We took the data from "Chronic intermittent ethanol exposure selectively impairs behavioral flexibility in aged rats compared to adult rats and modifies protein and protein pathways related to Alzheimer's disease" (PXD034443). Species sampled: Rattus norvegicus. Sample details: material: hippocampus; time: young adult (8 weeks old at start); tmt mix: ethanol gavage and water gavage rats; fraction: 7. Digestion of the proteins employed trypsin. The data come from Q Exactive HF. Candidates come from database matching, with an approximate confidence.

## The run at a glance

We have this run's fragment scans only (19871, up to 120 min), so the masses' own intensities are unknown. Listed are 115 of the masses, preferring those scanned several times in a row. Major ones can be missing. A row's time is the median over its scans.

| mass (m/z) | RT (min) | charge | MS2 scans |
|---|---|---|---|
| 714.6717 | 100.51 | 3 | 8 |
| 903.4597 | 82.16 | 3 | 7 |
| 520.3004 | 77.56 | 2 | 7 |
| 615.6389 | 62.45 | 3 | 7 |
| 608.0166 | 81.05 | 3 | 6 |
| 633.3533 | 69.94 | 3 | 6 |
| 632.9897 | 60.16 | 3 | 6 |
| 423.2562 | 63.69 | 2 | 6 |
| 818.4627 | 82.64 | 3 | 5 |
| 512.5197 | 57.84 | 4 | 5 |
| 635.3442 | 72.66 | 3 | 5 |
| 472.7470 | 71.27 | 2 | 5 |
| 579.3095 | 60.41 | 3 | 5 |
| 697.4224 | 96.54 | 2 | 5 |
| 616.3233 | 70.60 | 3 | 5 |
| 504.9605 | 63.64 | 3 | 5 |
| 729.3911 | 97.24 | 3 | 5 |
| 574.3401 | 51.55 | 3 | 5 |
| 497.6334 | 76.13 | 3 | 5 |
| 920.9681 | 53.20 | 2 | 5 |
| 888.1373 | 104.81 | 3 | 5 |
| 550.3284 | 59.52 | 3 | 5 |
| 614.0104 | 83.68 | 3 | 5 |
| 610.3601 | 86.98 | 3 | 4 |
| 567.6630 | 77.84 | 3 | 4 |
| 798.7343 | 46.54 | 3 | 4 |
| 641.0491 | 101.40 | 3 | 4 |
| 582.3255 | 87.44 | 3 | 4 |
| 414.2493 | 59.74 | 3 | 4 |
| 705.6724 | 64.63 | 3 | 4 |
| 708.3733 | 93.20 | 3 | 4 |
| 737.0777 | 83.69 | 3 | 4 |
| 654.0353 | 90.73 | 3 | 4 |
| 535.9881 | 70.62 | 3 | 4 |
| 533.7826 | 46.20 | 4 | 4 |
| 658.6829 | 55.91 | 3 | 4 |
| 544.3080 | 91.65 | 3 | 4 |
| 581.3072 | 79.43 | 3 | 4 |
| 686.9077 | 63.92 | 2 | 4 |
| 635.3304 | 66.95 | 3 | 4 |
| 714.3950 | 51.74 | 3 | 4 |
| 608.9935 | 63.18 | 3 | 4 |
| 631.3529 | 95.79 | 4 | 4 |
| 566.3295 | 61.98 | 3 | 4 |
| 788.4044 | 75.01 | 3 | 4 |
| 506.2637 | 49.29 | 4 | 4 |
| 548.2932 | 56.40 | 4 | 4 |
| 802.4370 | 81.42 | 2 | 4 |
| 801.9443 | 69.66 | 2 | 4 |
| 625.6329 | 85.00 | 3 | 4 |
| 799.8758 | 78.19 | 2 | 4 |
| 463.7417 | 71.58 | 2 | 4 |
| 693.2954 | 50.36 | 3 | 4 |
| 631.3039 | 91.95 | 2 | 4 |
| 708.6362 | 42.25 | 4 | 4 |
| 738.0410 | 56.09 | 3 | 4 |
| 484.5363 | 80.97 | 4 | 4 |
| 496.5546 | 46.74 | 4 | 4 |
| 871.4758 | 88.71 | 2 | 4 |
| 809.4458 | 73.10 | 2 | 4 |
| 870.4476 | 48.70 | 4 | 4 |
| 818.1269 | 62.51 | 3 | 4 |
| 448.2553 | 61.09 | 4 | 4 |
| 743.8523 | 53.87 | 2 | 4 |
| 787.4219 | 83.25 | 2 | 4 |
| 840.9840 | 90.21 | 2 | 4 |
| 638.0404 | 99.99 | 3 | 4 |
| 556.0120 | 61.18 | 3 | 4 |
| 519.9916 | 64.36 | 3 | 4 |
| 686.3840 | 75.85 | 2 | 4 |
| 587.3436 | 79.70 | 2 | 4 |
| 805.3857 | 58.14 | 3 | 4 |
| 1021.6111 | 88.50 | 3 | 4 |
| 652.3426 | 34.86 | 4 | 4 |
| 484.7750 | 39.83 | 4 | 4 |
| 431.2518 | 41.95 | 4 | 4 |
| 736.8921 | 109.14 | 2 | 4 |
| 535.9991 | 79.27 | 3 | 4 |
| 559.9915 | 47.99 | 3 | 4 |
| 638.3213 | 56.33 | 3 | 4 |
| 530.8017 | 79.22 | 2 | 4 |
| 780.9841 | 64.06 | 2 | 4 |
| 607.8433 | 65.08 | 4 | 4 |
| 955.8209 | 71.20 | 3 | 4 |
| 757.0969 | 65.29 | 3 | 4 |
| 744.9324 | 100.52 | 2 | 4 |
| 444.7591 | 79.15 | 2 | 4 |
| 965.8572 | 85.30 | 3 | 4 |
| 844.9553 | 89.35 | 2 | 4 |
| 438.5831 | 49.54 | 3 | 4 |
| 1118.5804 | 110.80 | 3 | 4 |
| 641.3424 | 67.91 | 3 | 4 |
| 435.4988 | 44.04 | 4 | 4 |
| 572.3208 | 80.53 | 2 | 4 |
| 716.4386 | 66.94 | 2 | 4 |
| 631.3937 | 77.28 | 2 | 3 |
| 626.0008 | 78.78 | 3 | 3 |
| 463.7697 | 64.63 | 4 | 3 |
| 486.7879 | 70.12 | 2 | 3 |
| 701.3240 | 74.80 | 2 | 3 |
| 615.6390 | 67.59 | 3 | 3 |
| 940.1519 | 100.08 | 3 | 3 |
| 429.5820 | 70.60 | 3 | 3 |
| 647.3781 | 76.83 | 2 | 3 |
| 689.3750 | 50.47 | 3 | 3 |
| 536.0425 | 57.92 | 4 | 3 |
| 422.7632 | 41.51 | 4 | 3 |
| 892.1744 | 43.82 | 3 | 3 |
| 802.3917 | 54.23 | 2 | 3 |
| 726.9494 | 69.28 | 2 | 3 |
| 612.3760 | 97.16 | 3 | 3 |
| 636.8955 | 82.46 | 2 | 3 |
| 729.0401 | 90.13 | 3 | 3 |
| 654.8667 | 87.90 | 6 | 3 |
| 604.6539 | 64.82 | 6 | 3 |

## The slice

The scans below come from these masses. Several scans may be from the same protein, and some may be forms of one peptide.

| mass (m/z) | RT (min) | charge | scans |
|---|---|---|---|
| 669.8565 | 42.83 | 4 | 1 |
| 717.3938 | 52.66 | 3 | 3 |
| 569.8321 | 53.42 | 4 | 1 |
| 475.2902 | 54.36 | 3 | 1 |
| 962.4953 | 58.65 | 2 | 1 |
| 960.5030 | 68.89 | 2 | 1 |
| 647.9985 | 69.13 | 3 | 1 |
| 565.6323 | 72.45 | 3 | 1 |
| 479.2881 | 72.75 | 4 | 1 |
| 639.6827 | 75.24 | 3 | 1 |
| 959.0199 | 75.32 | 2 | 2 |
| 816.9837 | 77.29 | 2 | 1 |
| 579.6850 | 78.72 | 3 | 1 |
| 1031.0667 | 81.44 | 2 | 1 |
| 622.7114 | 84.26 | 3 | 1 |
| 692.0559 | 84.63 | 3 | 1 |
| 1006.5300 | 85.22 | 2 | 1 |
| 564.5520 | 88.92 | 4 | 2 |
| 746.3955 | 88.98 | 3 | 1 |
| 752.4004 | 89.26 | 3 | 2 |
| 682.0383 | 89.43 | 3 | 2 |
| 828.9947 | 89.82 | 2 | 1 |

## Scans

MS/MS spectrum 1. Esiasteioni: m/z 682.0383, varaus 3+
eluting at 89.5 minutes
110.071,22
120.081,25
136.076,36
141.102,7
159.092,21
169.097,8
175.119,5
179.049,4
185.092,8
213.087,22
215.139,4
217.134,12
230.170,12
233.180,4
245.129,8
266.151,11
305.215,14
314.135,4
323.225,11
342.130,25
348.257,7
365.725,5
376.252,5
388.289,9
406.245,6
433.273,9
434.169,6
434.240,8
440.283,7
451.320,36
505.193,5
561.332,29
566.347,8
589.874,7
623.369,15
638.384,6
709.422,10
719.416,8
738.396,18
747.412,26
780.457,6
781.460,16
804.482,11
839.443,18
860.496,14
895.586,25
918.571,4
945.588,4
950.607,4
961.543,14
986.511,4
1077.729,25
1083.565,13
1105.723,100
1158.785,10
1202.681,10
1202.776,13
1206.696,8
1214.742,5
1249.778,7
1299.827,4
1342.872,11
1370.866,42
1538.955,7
Explained peaks: 120.08: F immonium; 159.09: W immonium; 305.22: tag ion; 433.27: b1; 451.32: y1; 561.33: b2; 566.35: y2; 623.37: y3; 719.42: a3; 738.40: y4; 747.41: b3; 839.44: y5; 860.50: b4; 961.54: b5; 986.51: y6; 1083.57: y7
Hits:
1) [TMTpro]-QQWITPFTN[Deamidated]GDK[TMTpro], probability 99%

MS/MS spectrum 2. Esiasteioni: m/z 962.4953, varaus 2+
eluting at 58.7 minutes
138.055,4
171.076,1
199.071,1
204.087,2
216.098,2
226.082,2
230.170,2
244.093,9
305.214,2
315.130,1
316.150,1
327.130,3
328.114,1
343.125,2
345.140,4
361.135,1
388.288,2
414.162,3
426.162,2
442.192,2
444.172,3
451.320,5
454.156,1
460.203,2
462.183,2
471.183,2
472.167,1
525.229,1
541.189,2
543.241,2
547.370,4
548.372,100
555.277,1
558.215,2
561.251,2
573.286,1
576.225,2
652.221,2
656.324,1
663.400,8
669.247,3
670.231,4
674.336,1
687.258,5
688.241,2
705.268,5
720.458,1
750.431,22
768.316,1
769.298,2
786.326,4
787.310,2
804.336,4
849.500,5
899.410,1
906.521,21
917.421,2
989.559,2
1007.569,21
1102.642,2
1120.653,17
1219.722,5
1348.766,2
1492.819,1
Explained peaks: 216.10: a2; 226.08: b2-H2O; 244.09: b2; 305.21: tag ion; 316.15: internal SEV; 327.13: b3-H2O; 328.11: b3-NH3; 345.14: b3; 361.14: internal SGSE; 414.16: b4-H2O; 451.32: y1; 471.18: b5-H2O; 472.17: b5-NH3; 548.37: y2; 558.22: b6-H2O; 576.23: b6; 663.40: y3; 687.26: b7-H2O; 688.24: b7-NH3; 705.27: b7; 750.43: y4; 786.33: b8-H2O; 787.31: b8-NH3; 804.34: b8; 849.50: y5; 899.41: b9-H2O; 906.52: y6; 917.42: b9; 989.56: y7-H2O; 1007.57: y7; 1102.64: y8-H2O; 1120.65: y8; 1219.72: y9; 1348.77: y10; 1492.82: y12
Hits:
1) NETSGSEVLTGVSDPK[TMTpro], probability 99%

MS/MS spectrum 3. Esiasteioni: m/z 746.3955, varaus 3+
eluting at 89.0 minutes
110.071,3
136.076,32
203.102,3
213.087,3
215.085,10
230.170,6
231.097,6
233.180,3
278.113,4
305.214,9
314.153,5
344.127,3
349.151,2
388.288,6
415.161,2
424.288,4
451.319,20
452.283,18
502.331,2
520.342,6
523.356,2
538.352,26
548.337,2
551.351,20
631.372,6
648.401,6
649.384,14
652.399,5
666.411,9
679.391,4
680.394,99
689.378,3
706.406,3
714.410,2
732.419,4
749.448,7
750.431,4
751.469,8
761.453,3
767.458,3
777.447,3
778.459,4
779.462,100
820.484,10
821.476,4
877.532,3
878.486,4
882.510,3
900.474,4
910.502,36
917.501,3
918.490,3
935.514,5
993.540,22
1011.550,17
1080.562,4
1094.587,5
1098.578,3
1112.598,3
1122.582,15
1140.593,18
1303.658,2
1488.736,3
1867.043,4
Explained peaks: -
Hits: unidentified

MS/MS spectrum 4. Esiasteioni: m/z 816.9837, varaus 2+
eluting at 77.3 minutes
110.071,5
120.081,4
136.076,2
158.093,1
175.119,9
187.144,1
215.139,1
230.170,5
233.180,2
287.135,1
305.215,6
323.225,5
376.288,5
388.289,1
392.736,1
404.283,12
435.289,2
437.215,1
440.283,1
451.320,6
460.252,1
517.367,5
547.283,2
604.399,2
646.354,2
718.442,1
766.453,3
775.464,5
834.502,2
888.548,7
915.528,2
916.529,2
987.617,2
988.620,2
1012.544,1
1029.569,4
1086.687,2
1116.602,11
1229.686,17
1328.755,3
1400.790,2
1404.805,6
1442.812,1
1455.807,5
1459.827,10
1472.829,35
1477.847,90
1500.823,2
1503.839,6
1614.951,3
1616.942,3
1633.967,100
Explained peaks: 158.09: y1-NH3; 175.12: y1; 287.14: y2-NH3; 305.22: tag ion; 376.29: a1; 404.28: b1; 460.25: y4; 517.37: b2; 547.28: y5; 604.40: b3; 646.35: y6; 718.44: b4; 775.46: b5; 888.55: b6; 915.53: y9; 987.62: b7; 988.62: b7+i; 1012.54: y10-NH3; 1029.57: y10; 1086.69: b8; 1116.60: y11; 1229.69: y12
Hits:
1) [TMTpro]-VISNGLVVSGVER, probability 99%

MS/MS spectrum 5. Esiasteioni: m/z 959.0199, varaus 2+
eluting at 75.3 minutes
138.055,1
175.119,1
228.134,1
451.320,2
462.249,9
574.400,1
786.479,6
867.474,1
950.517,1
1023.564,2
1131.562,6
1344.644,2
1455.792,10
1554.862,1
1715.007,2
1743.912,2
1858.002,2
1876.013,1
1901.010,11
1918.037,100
Explained peaks: 175.12: y1; 462.25: y4; 574.40: b2; 786.48: b4; 1131.56: y11; 1455.79: b11; 1554.86: b12
Hits:
1) [TMTpro]-LRPDFGGPPVDVGMR, probability 90%

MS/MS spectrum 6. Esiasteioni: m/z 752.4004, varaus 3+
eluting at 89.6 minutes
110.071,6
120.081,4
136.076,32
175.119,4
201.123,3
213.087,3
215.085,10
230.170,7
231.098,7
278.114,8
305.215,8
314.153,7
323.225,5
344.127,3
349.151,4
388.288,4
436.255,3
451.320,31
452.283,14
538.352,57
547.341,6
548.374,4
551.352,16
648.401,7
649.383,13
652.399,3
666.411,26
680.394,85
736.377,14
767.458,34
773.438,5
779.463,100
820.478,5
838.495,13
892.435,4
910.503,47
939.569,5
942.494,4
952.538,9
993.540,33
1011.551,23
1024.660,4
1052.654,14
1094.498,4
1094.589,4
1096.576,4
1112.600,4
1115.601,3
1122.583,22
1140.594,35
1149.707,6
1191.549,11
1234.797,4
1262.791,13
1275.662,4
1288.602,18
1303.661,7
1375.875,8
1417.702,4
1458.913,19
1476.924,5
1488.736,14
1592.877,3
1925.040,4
Explained peaks: 120.08: F immonium; 136.08: Y immonium; 213.09: internal TE-H2O; 231.10: internal TE; 278.11: internal YN; 305.22: tag ion; 349.15: internal YNA; 451.32: y1; 452.28: b1; 538.35: y2; 551.35: b2; 648.40: y3-H2O; 649.38: y3-NH3; 652.40: a3; 666.41: y3; 680.39: b3; 767.46: y4; 779.46: b4; 820.48: y5-H2O; 838.50: y5; 910.50: b5; 952.54: y6; 993.54: b6-H2O; 1011.55: b6; 1112.60: a7; 1115.60: y7; 1122.58: b7-H2O; 1140.59: b7; 1275.66: a8; 1303.66: b8; 1417.70: b9; 1488.74: b10
Hits:
1) [TMTpro]-FVEVMTEYNATQSK[TMTpro], probability 99%

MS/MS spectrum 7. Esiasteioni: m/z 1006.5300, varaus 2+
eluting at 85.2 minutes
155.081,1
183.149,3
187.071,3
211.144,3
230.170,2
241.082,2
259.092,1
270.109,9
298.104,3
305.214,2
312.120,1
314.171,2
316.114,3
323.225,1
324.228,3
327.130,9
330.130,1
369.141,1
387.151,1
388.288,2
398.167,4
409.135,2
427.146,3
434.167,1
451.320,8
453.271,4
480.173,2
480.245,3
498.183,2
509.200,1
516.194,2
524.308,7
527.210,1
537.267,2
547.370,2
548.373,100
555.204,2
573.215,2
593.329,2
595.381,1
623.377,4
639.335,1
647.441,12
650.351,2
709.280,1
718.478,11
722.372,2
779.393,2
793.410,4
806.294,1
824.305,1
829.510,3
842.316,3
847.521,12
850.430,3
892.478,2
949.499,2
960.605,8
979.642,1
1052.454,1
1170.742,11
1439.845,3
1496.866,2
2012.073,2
Explained peaks: 155.08: internal GP; 183.15: internal PL-CO; 187.07: b2; 211.14: internal PL; 241.08: internal EE-H2O; 259.09: internal EE; 270.11: internal PGD; 298.10: b3-H2O; 305.21: tag ion; 312.12: internal EEA-H2O; 314.17: internal LEA; 316.11: b3; 324.23: internal PLL; 327.13: internal GPGD; 330.13: internal EEA; 387.15: internal GEEA; 427.15: b4-H2O; 451.32: y1; 453.27: internal PLLE; 480.25: internal PGDPL; 498.18: b5-H2O; 516.19: b5; 524.31: internal PLLEA; 548.37: y2; 555.20: b6-H2O; 573.22: b6; 593.33: internal PGDPLL; 623.38: internal PLLEAV; 647.44: y3; 709.28: b8-H2O; 718.48: y4; 824.31: b9-H2O; 829.51: y5-H2O; 842.32: b9; 847.52: y5; 960.61: y6; 1052.45: b11; 1170.74: y8; 1439.85: y11; 1496.87: y12
Hits:
1) EGEEAGPGDPLLEAVPK[TMTpro], probability 98%

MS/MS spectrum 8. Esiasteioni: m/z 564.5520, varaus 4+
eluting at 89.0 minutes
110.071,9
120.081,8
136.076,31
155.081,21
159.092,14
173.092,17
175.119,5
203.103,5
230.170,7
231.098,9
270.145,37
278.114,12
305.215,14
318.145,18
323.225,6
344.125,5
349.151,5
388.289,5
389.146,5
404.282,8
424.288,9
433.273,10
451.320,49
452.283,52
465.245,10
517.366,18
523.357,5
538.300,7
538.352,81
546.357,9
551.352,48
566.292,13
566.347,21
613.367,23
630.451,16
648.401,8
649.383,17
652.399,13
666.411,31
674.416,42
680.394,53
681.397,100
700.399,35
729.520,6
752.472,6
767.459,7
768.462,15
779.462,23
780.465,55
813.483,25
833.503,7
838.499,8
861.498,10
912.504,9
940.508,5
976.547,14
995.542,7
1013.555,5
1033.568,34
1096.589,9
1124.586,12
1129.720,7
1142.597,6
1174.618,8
Same neutral mass as scan 6, in a different charge state. Recurring here: scan 6's b2, b3, b4, y1, y2, y3, y4 and y5.
Explained peaks: 120.08: F immonium; 136.08: Y immonium; 305.22: tag ion; 349.15: internal YNA; 424.29: a1; 451.32: y1; 452.28: b1; 523.36: a2; 538.35: y2; 551.35: b2; 648.40: y3-H2O; 649.38: y3-NH3; 652.40: a3; 666.41: y3; 680.39: b3; 767.46: y4; 779.46: b4; 838.50: y5
Hits:
1) [TMTpro]-FVEVMTEYNATQSK[TMTpro], probability 99%

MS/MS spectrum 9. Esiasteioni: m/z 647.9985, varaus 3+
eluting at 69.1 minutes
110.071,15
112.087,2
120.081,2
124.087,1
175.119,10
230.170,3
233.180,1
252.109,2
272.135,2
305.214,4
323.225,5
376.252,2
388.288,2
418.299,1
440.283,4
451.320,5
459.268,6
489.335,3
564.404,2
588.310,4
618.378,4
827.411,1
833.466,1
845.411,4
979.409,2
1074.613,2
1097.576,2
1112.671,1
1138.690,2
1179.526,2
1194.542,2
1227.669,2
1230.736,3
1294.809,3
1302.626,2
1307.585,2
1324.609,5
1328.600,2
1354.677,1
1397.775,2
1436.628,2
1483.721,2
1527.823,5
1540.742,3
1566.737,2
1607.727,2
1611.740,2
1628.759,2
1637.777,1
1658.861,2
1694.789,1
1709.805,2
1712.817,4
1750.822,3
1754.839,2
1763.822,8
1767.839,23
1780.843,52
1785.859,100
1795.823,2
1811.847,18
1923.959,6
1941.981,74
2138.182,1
Explained peaks: 112.09: R-NH3 immonium; 175.12: y1; 272.14: y2-NH3; 305.21: tag ion; 376.25: b1; 459.27: y4; 489.34: b2; 588.31: y5; 618.38: b3; 833.47: b5; 845.41: y7; 979.41: y8-NH3; 1097.58: b7; 1179.53: y10-NH3; 1307.59: y11-NH3; 1324.61: y11; 1354.68: b9; 1436.63: y12-NH3; 1483.72: b10; 1540.74: b11; 1566.74: y13; 1941.98: parent
Hits:
1) [TMTpro]-AIEQSIEQEEGLNR, carrying a sodium ion in place of a proton (+21.982 Da) at an undetermined site, probability 90%

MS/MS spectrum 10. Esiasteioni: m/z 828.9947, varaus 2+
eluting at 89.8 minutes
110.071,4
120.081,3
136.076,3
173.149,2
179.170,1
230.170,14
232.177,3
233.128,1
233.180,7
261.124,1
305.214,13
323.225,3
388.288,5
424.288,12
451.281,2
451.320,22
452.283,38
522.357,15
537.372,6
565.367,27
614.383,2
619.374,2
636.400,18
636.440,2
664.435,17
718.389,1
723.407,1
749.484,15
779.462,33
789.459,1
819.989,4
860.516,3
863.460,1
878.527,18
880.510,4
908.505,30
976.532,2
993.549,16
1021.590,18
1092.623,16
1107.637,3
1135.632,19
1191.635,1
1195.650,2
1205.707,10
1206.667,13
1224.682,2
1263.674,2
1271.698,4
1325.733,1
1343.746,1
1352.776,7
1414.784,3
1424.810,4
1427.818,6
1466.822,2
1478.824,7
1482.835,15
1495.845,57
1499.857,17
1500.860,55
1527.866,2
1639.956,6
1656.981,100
Explained peaks: 120.08: F immonium; 305.21: tag ion; 424.29: a1; 451.32: y1; 452.28: b1; 522.36: y2; 537.37: a2; 565.37: b2; 619.37: y3-NH3; 636.40: y3; 636.44: a3; 664.44: b3; 749.48: y4; 779.46: b4; 819.99: parent-H2O(2+); 860.52: y5-H2O; 878.53: y5; 880.51: a5; 908.51: b5; 976.53: y6-NH3; 993.55: y6; 1021.59: b6; 1092.62: y7; 1107.64: a7; 1135.63: b7; 1205.71: y8; 1206.67: b8; 1656.98: parent
Hits:
1) [TMTpro]-FIVDELNAK[TMTpro], probability 99%

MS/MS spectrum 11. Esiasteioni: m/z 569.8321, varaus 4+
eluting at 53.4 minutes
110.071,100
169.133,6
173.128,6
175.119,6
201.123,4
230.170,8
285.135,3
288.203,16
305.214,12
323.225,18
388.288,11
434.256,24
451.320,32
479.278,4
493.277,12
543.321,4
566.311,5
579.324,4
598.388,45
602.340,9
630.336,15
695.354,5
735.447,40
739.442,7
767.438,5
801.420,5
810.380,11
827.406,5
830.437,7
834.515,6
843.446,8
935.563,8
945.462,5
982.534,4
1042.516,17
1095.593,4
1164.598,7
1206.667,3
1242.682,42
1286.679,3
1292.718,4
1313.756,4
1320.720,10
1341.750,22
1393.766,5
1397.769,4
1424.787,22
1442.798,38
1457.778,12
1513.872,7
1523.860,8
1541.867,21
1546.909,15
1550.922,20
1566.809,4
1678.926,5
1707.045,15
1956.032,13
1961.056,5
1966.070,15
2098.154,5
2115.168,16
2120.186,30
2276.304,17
Explained peaks: 110.07: H immonium; 173.13: internal VT-CO; 201.12: internal VT; 285.14: internal HF; 305.21: tag ion; 451.32: y1; 479.28: b2; 566.31: b3; 598.39: y2; 695.35: b4; 735.45: y3; 810.38: b5; 834.52: y4; 935.56: y5; 1242.68: b6; 1313.76: a7; 1341.75: b7; 1424.79: b8-H2O; 1442.80: b8; 1513.87: a9; 1523.86: b9-H2O; 1541.87: b9; 1678.93: b10; 2276.30: parent
Hits:
1) [TMTpro]-SSSEDK[TMTpro]VTVHFK[TMTpro], probability 99%

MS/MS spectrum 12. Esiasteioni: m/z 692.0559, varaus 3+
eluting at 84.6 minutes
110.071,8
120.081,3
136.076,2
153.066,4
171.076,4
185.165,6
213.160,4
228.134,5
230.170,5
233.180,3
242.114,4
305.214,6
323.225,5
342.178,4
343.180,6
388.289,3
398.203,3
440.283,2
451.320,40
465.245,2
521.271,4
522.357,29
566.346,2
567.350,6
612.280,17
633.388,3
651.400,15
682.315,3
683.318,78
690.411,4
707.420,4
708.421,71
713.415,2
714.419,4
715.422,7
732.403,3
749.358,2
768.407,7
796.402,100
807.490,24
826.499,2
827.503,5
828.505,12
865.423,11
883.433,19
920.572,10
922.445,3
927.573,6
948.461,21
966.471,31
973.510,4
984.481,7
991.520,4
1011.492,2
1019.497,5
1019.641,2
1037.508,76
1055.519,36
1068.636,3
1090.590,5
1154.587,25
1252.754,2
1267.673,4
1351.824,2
Explained peaks: 185.17: internal VL-CO; 213.16: internal VL; 305.21: tag ion; 451.32: y1; 465.25: b1; 522.36: y2; 612.28: b2; 633.39: y3-H2O; 651.40: y3; 683.32: b3; 690.41: y4-H2O; 708.42: y4; 732.40: b4-CH4SO; 768.41: a4; 796.40: b4; 807.49: y5; 865.42: b5-H2O; 883.43: b5; 920.57: y6; 966.47: b6-H2O; 984.48: b6; 991.52: b7-CH4SO; 1019.64: y7; 1037.51: b7-H2O; 1055.52: b7; 1090.59: b8-CH4SO; 1154.59: b8; 1267.67: b9
Hits:
1) [TMTpro]-C[Carbamidomethyl]M[Oxidation]ALSTAVLVGEAK[TMTpro], probability 99%

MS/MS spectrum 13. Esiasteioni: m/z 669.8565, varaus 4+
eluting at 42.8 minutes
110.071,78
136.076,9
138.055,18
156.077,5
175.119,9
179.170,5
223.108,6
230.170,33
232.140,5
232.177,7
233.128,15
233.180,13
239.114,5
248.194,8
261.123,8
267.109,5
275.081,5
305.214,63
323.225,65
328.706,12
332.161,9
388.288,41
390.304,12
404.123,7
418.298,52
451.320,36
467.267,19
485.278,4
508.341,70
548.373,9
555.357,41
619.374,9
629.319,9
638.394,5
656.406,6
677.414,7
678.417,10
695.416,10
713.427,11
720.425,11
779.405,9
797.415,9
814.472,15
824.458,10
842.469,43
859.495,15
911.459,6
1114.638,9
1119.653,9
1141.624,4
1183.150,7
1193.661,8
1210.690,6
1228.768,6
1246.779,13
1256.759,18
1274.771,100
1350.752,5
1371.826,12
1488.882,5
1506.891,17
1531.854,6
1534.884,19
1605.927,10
Explained peaks: 110.07: H immonium; 136.08: Y immonium; 233.13: internal PY-CO; 239.11: internal HT; 261.12: internal PY; 275.08: internal C[Carbamidomethyl]N; 305.21: tag ion; 328.71: b3(2+); 332.16: internal PYA; 390.30: a1; 404.12: internal C[Carbamidomethyl]NE; 418.30: b1; 451.32: y1; 508.34: y2; 555.36: b2; 619.37: internal GEK[TMTpro]; 638.39: b3-H2O; 656.41: b3; 677.41: b7-H2O(2+); 695.42: b4-H2O; 713.43: b4; 720.43: internal TGEK[TMTpro]; 779.41: y4-H2O; 797.42: y4; 814.47: a5; 824.46: b5-H2O; 842.47: b5; 911.46: y5; 1246.78: a6; 1256.76: b6-H2O; 1274.77: b6; 1371.83: b7; 1506.89: a8; 1534.88: b8; 1605.93: b9
Hits:
1) [TMTpro]-IHTGEK[TMTpro]PYAC[Carbamidomethyl]NEC[Carbamidomethyl]GK[TMTpro], probability 98%

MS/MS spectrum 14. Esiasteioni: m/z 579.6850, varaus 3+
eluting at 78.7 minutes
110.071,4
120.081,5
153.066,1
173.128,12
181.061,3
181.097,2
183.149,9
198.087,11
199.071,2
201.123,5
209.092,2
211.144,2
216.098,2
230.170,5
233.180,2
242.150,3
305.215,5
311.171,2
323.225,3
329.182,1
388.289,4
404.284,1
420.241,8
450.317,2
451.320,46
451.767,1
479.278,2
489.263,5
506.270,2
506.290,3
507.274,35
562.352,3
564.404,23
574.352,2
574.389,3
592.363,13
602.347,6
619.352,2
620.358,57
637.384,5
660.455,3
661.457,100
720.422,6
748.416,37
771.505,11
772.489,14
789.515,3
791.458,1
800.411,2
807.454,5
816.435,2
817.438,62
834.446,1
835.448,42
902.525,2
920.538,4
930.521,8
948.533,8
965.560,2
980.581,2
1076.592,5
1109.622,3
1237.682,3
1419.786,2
Explained peaks: 173.13: internal SL-CO; 183.15: internal PL-CO; 198.09: internal QS-H2O; 201.12: internal SL; 211.14: internal PL; 216.10: internal QS; 242.15: internal LQ; 305.22: tag ion; 311.17: internal SLQ-H2O; 329.18: internal SLQ; 420.24: b1; 451.32: y1; 479.28: a2; 489.26: b2-H2O; 507.27: b2; 564.40: y2; 592.36: a3; 602.35: b3-H2O; 620.36: b3; 661.46: y3; 720.42: a4; 748.42: b4; 771.51: y4-H2O; 772.49: y4-NH3; 789.52: y4; 807.45: a5; 817.44: b5-H2O; 835.45: b5; 920.54: a6; 930.52: b6-H2O; 948.53: b6; 1076.59: b7
Hits:
1) [TMTpro]-DSLQSLQPLK[TMTpro], probability 99%

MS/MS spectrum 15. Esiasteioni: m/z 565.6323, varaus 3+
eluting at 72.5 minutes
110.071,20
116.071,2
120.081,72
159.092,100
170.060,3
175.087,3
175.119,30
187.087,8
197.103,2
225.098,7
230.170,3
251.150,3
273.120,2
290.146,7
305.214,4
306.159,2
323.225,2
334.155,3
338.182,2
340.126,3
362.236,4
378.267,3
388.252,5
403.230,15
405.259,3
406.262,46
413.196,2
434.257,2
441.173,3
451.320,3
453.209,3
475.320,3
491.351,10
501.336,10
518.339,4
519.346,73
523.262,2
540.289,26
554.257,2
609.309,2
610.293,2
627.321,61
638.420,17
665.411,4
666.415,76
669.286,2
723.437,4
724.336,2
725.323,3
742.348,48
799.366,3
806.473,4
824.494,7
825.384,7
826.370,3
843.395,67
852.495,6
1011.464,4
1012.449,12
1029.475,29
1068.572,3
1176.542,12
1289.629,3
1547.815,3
Explained peaks: 110.07: H immonium; 120.08: F immonium; 159.09: W immonium; 175.12: y1; 197.10: internal SH-CO; 225.10: internal SH; 251.15: internal HL; 273.12: y2-NH3; 290.15: y2; 305.21: tag ion; 306.16: internal FW-CO; 334.16: internal FW; 338.18: internal SHL; 340.13: internal DSH; 378.27: a1; 403.23: y3; 406.26: b1; 413.20: y7-H2O(2+); 441.17: internal TDSH; 453.21: internal DSHL; 491.35: a2; 501.34: b2-H2O; 519.35: b2; 523.26: y4-NH3; 540.29: y4; 609.31: y5-H2O; 610.29: y5-NH3; 627.32: y5; 638.42: a3; 666.42: b3; 724.34: y6-H2O; 725.32: y6-NH3; 742.35: y6; 824.49: a4; 825.38: y7-H2O; 826.37: y7-NH3; 843.40: y7; 852.50: b4; 1011.46: y8-H2O; 1012.45: y8-NH3; 1029.48: y8; 1068.57: b6; 1176.54: y9; 1289.63: y10
Hits:
1) [TMTpro]-TIFWTDSHLDR, probability 99%

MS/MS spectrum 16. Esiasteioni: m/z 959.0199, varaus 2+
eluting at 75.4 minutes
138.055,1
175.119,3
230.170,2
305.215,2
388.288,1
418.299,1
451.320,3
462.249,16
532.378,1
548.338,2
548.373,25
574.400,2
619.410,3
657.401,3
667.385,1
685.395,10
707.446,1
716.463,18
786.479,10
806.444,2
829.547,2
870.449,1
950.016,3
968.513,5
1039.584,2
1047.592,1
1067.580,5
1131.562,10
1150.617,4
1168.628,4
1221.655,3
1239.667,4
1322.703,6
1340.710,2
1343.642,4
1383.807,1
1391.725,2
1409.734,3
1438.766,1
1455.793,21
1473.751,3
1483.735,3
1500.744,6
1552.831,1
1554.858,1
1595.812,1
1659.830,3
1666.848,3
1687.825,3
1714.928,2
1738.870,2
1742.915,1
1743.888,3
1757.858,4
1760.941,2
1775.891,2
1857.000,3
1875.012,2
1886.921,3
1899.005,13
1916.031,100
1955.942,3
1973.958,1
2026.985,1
The same precursor as scan 5 and at about the same time. The peaks in common include that scan's b2, b4, b11, b12, y1, y4 and y11.
Explained peaks: 175.12: y1; 305.22: tag ion; 418.30: b1; 462.25: y4; 574.40: b2; 786.48: b4; 806.44: b13(2+); 870.45: y8; 950.02: parent-H2O(2+); 1047.59: b7; 1131.56: y11; 1343.64: y13; 1438.77: b11-NH3; 1455.79: b11; 1554.86: b12; 1714.93: a14; 1742.92: b14
Hits:
1) [TMTpro]-LRPDFGGPPVDVGMR, probability 99%

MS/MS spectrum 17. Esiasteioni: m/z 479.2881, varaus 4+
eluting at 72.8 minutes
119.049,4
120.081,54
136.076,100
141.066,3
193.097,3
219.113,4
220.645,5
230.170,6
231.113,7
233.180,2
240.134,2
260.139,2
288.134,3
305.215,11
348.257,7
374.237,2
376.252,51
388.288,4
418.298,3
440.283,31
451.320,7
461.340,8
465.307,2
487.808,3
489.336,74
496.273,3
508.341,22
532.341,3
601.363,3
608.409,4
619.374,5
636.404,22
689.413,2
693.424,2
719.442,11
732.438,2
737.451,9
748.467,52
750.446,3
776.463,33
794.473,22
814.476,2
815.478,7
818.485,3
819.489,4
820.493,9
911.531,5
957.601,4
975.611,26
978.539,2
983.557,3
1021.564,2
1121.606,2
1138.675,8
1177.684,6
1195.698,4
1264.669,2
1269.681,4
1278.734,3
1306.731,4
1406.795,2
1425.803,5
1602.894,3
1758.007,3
Explained peaks: -
Hits: unassigned

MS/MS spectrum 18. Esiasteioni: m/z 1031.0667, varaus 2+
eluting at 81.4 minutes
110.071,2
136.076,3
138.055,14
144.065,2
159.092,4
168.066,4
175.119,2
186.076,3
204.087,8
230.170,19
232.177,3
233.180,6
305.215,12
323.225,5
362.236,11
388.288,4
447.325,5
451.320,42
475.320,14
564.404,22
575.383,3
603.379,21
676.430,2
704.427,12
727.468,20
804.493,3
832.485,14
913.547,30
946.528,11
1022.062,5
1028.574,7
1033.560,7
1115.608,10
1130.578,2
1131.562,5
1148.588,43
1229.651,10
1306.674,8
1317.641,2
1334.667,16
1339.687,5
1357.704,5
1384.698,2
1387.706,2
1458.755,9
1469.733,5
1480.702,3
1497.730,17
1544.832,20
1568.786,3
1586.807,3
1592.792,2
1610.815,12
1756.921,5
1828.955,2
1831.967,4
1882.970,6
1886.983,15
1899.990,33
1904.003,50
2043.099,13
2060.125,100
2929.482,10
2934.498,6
Explained peaks: 136.08: Y immonium; 159.09: W immonium; 305.22: tag ion; 362.24: b1; 447.33: a2; 451.32: y1; 475.32: b2; 564.40: y2; 575.38: a3; 603.38: b3; 676.43: a4; 704.43: b4; 727.47: y3; 804.49: a5; 832.49: b5; 913.55: y4; 946.53: b6; 1022.06: parent-H2O(2+); 1028.57: y5; 1033.56: b7; 1115.61: y6; 1130.58: b8-H2O; 1131.56: b8-NH3; 1148.59: b8; 1229.65: y7; 1306.67: a9; 1317.64: b9-NH3; 1334.67: b9; 1339.69: y8-H2O; 1357.70: y8; 1458.76: y9; 1469.73: a10; 1480.70: b10-NH3; 1497.73: b10; 1586.81: y10; 1592.79: b11-H2O; 1610.82: b11
Hits:
1) [TMTpro]-GLQTQNSDWYLK[TMTpro], probability 99%

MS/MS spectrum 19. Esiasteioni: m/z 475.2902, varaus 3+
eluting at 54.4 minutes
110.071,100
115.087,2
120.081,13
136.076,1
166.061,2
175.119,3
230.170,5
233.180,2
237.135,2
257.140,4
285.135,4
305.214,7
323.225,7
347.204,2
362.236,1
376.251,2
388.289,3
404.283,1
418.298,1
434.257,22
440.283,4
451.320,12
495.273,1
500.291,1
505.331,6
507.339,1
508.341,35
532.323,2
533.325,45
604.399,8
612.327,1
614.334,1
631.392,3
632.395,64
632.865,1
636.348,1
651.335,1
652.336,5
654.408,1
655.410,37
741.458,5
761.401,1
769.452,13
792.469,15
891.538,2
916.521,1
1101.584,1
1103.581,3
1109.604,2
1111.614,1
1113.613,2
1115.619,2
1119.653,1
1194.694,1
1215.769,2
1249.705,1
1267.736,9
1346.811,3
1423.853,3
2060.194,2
Explained peaks: 110.07: H immonium; 120.08: F immonium; 237.14: internal VH; 257.14: internal HF-CO; 285.14: internal HF; 305.21: tag ion; 434.26: b1; 451.32: y1; 505.33: a2; 508.34: y2; 533.33: b2; 604.40: a3; 632.40: b3; 655.41: y3; 741.46: a4; 769.45: b4; 792.47: y4; 891.54: y5; 916.52: b5; 1423.85: parent
Hits:
1) [TMTpro]-EVVHFGK[TMTpro], probability 99%

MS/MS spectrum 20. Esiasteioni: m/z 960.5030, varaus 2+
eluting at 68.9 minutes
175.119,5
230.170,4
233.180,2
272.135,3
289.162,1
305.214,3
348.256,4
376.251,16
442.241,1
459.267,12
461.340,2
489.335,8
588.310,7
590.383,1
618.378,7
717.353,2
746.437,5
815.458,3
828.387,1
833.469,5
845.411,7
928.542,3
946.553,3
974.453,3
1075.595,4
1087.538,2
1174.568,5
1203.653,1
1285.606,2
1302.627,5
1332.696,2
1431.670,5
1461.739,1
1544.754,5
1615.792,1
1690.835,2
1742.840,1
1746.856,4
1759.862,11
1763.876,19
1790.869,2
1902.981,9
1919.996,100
Compared with scan 9, this peptide measures about 21.98 Da lighter. Recurring here: scan 9's b1, b2, b3, b5, y1, y4, y5 and y7. Shifted by that mass: that scan's b7 to 1075.60, b9 to 1332.70, b10 to 1461.74, y11 to 1302.63, y13 to 1544.75.
Explained peaks: 175.12: y1; 272.14: y2-NH3; 289.16: y2; 305.21: tag ion; 348.26: a1; 376.25: b1; 442.24: y4-NH3; 459.27: y4; 461.34: a2; 489.34: b2; 588.31: y5; 590.38: a3; 618.38: b3; 717.35: y6; 746.44: b4; 815.46: b5-H2O; 828.39: y7-NH3; 833.47: b5; 845.41: y7; 928.54: b6-H2O; 946.55: b6; 974.45: y8; 1075.60: b7; 1087.54: y9; 1174.57: y10; 1203.65: b8; 1285.61: y11-NH3; 1302.63: y11; 1332.70: b9; 1431.67: y12; 1461.74: b10; 1544.75: y13; 1920.00: parent
Hits:
1) [TMTpro]-AIEQSIEQEEGLNR, probability 99%

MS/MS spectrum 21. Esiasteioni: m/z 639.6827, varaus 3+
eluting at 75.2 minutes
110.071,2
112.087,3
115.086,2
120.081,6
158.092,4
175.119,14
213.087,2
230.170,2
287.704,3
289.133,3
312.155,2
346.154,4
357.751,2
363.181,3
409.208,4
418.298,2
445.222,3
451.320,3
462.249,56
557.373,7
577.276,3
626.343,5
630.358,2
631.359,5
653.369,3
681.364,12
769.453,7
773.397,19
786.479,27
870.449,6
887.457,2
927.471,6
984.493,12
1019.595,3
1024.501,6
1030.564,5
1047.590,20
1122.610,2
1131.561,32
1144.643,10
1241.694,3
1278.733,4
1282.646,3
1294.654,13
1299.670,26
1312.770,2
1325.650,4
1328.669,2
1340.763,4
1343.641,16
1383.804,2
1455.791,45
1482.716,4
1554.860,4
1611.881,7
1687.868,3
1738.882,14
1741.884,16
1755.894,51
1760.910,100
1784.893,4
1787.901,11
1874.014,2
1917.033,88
Same neutral mass as scan 5, at another charge and at about the same time. The peaks in common include that scan's b4, b11, b12, y1, y4 and y11.
Explained peaks: 112.09: R-NH3 immonium; 120.08: F immonium; 158.09: y1-NH3; 175.12: y1; 213.09: internal PD; 287.70: b2(2+); 289.13: y2-NH3; 312.16: internal PVD; 346.15: y3-NH3; 363.18: y3; 409.21: internal PPVD; 418.30: b1; 445.22: y4-NH3; 462.25: y4; 557.37: b2-NH3; 577.28: y5; 769.45: b4-NH3; 773.40: y7; 786.48: b4; 870.45: y8; 927.47: y9; 984.49: y10; 1019.60: a7; 1030.56: b7-NH3; 1047.59: b7; 1131.56: y11; 1144.64: b8; 1241.69: b9; 1312.77: a10; 1340.76: b10; 1343.64: y13; 1455.79: b11; 1482.72: y14-NH3; 1554.86: b12; 1611.88: b13; 1917.03: parent
Hits:
1) [TMTpro]-LRPDFGGPPVDVGMR, probability 99%

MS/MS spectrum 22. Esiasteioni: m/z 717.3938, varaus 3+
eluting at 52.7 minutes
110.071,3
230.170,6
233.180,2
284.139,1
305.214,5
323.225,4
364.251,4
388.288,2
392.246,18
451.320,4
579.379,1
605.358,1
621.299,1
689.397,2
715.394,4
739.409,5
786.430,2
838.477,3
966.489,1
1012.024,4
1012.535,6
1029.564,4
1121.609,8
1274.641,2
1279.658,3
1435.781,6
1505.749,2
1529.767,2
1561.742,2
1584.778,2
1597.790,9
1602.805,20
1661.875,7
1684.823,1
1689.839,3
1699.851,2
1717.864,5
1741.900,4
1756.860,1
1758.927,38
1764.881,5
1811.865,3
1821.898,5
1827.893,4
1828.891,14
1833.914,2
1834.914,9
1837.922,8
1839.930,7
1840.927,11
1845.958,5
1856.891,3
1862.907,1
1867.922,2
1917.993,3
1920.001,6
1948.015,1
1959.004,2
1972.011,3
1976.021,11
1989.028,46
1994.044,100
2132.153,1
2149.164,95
Explained peaks: 305.21: tag ion; 364.25: a1; 392.25: b1; 451.32: y1; 579.38: y2; 715.39: b4; 739.41: y3; 786.43: b5; 838.48: y4; 1012.54: b7-NH3; 1029.56: b7; 1121.61: y6; 1435.78: y9; 1661.88: y11; 1699.85: b12; 1741.90: y12-NH3; 1758.93: y12
Hits:
1) [TMTpro]-SPPEASRPWVC[Carbamidomethyl]QK[TMTpro], probability 99%

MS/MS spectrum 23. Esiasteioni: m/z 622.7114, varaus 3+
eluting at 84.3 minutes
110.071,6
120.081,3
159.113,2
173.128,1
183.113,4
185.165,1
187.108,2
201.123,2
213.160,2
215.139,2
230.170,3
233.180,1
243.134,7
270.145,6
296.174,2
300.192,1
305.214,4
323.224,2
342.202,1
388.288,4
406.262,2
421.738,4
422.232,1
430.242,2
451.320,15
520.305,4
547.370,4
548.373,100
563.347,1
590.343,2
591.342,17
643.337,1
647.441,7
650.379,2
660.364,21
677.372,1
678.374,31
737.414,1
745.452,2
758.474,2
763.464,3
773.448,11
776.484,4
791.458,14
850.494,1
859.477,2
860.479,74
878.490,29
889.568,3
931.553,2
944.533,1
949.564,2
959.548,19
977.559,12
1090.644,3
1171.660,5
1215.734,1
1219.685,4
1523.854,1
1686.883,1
Explained peaks: 159.11: internal SV-CO; 173.13: internal SI-CO; 183.11: internal SI-H2O; 185.17: internal VL-CO; 187.11: internal SV; 201.12: internal SI; 213.16: internal VL; 215.14: internal LE-CO; 243.13: internal LE; 300.19: internal ISV; 305.21: tag ion; 342.20: internal VLE; 406.26: b1; 451.32: y1; 520.31: b2; 548.37: y2; 563.35: a3; 591.34: b3; 647.44: y3; 650.38: a4; 660.36: b4-H2O; 678.37: b4; 758.47: y4-H2O; 763.46: a5; 773.45: b5-H2O; 776.48: y4; 791.46: b5; 850.49: a6; 860.48: b6-H2O; 878.49: b6; 889.57: y5; 949.56: a7; 959.55: b7-H2O; 977.56: b7; 1090.64: b8; 1219.69: b9
Hits:
1) [TMTpro]-TNASISVLEVPK[TMTpro], probability 99%

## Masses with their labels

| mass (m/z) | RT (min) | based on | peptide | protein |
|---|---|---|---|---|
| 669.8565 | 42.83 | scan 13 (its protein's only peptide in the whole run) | [TMTpro]-IHTGEK[TMTpro]PYAC[Carbamidomethyl]NEC[Carbamidomethyl]GK[TMTpro] | Zfp347 (rests on one peptide) |
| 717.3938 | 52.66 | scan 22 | [TMTpro]-SPPEASRPWVC[Carbamidomethyl]QK[TMTpro] | Sipa1l3 |
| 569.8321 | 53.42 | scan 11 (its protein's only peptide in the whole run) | [TMTpro]-SSSEDK[TMTpro]VTVHFK[TMTpro] | Fdx1 (rests on one peptide) |
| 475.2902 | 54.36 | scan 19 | [TMTpro]-EVVHFGK[TMTpro] | Reln |
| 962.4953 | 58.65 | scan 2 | NETSGSEVLTGVSDPK[TMTpro] | Gabrb1 |
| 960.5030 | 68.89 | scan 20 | [TMTpro]-AIEQSIEQEEGLNR | Stx1b |
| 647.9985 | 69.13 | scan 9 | [TMTpro]-AIEQSIEQEEGLNR with a sodium ion in place of a proton (+21.982 Da) (unlocalised) | Stx1b |
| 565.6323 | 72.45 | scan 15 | [TMTpro]-TIFWTDSHLDR | Nid1 |
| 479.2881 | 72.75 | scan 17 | unlabelled | - |
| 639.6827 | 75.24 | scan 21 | [TMTpro]-LRPDFGGPPVDVGMR | Gabrb1 |
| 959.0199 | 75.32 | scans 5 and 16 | [TMTpro]-LRPDFGGPPVDVGMR | Gabrb1 |
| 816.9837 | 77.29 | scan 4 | [TMTpro]-VISNGLVVSGVER | Reln |
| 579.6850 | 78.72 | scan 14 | [TMTpro]-DSLQSLQPLK[TMTpro] | Sipa1l3 |
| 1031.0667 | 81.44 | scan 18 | [TMTpro]-GLQTQNSDWYLK[TMTpro] | Iqgap1 |
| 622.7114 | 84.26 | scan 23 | [TMTpro]-TNASISVLEVPK[TMTpro] | Sipa1l3 |
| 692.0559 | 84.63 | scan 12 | [TMTpro]-C[Carbamidomethyl]M[Oxidation]ALSTAVLVGEAK[TMTpro] | Aldh6a1 |
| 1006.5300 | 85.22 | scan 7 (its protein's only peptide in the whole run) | EGEEAGPGDPLLEAVPK[TMTpro] | Cdc37 (rests on one peptide) |
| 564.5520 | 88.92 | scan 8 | [TMTpro]-FVEVMTEYNATQSK[TMTpro] | Stx1b |
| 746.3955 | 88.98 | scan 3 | unlabelled | - |
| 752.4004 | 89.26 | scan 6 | [TMTpro]-FVEVMTEYNATQSK[TMTpro] | Stx1b |
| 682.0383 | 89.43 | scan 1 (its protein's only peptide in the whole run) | [TMTpro]-QQWITPFTN[Deamidated]GDK[TMTpro] | Acads (rests on one peptide) |
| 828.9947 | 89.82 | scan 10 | [TMTpro]-FIVDELNAK[TMTpro] | Napb |

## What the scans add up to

- Scans 2, 5, 16 and 21: 2 peptides of Gamma-aminobutyric acid receptor subunit beta-1 (Gabrb1, P15431). These scans cover residues 52-66 and 376-391 of its 474 residues.
- Scans 4 and 19: 2 peptides of Reelin (Reln, P58751). These scans cover residues 2092-2098 and 3028-3040 of its 3462 residues.
- Scans 6, 8, 9 and 20: 2 peptides of Syntaxin-1B (Stx1b, P61265). These scans cover residues 94-107 and 126-139 of its 288 residues.
- Scans 14, 22 and 23: 3 peptides of Signal-induced proliferation-associated 1 like 3 (Sipa1l3, F1LYG2). These scans cover residues 262-271, 319-331 and 463-474 of its 1776 residues.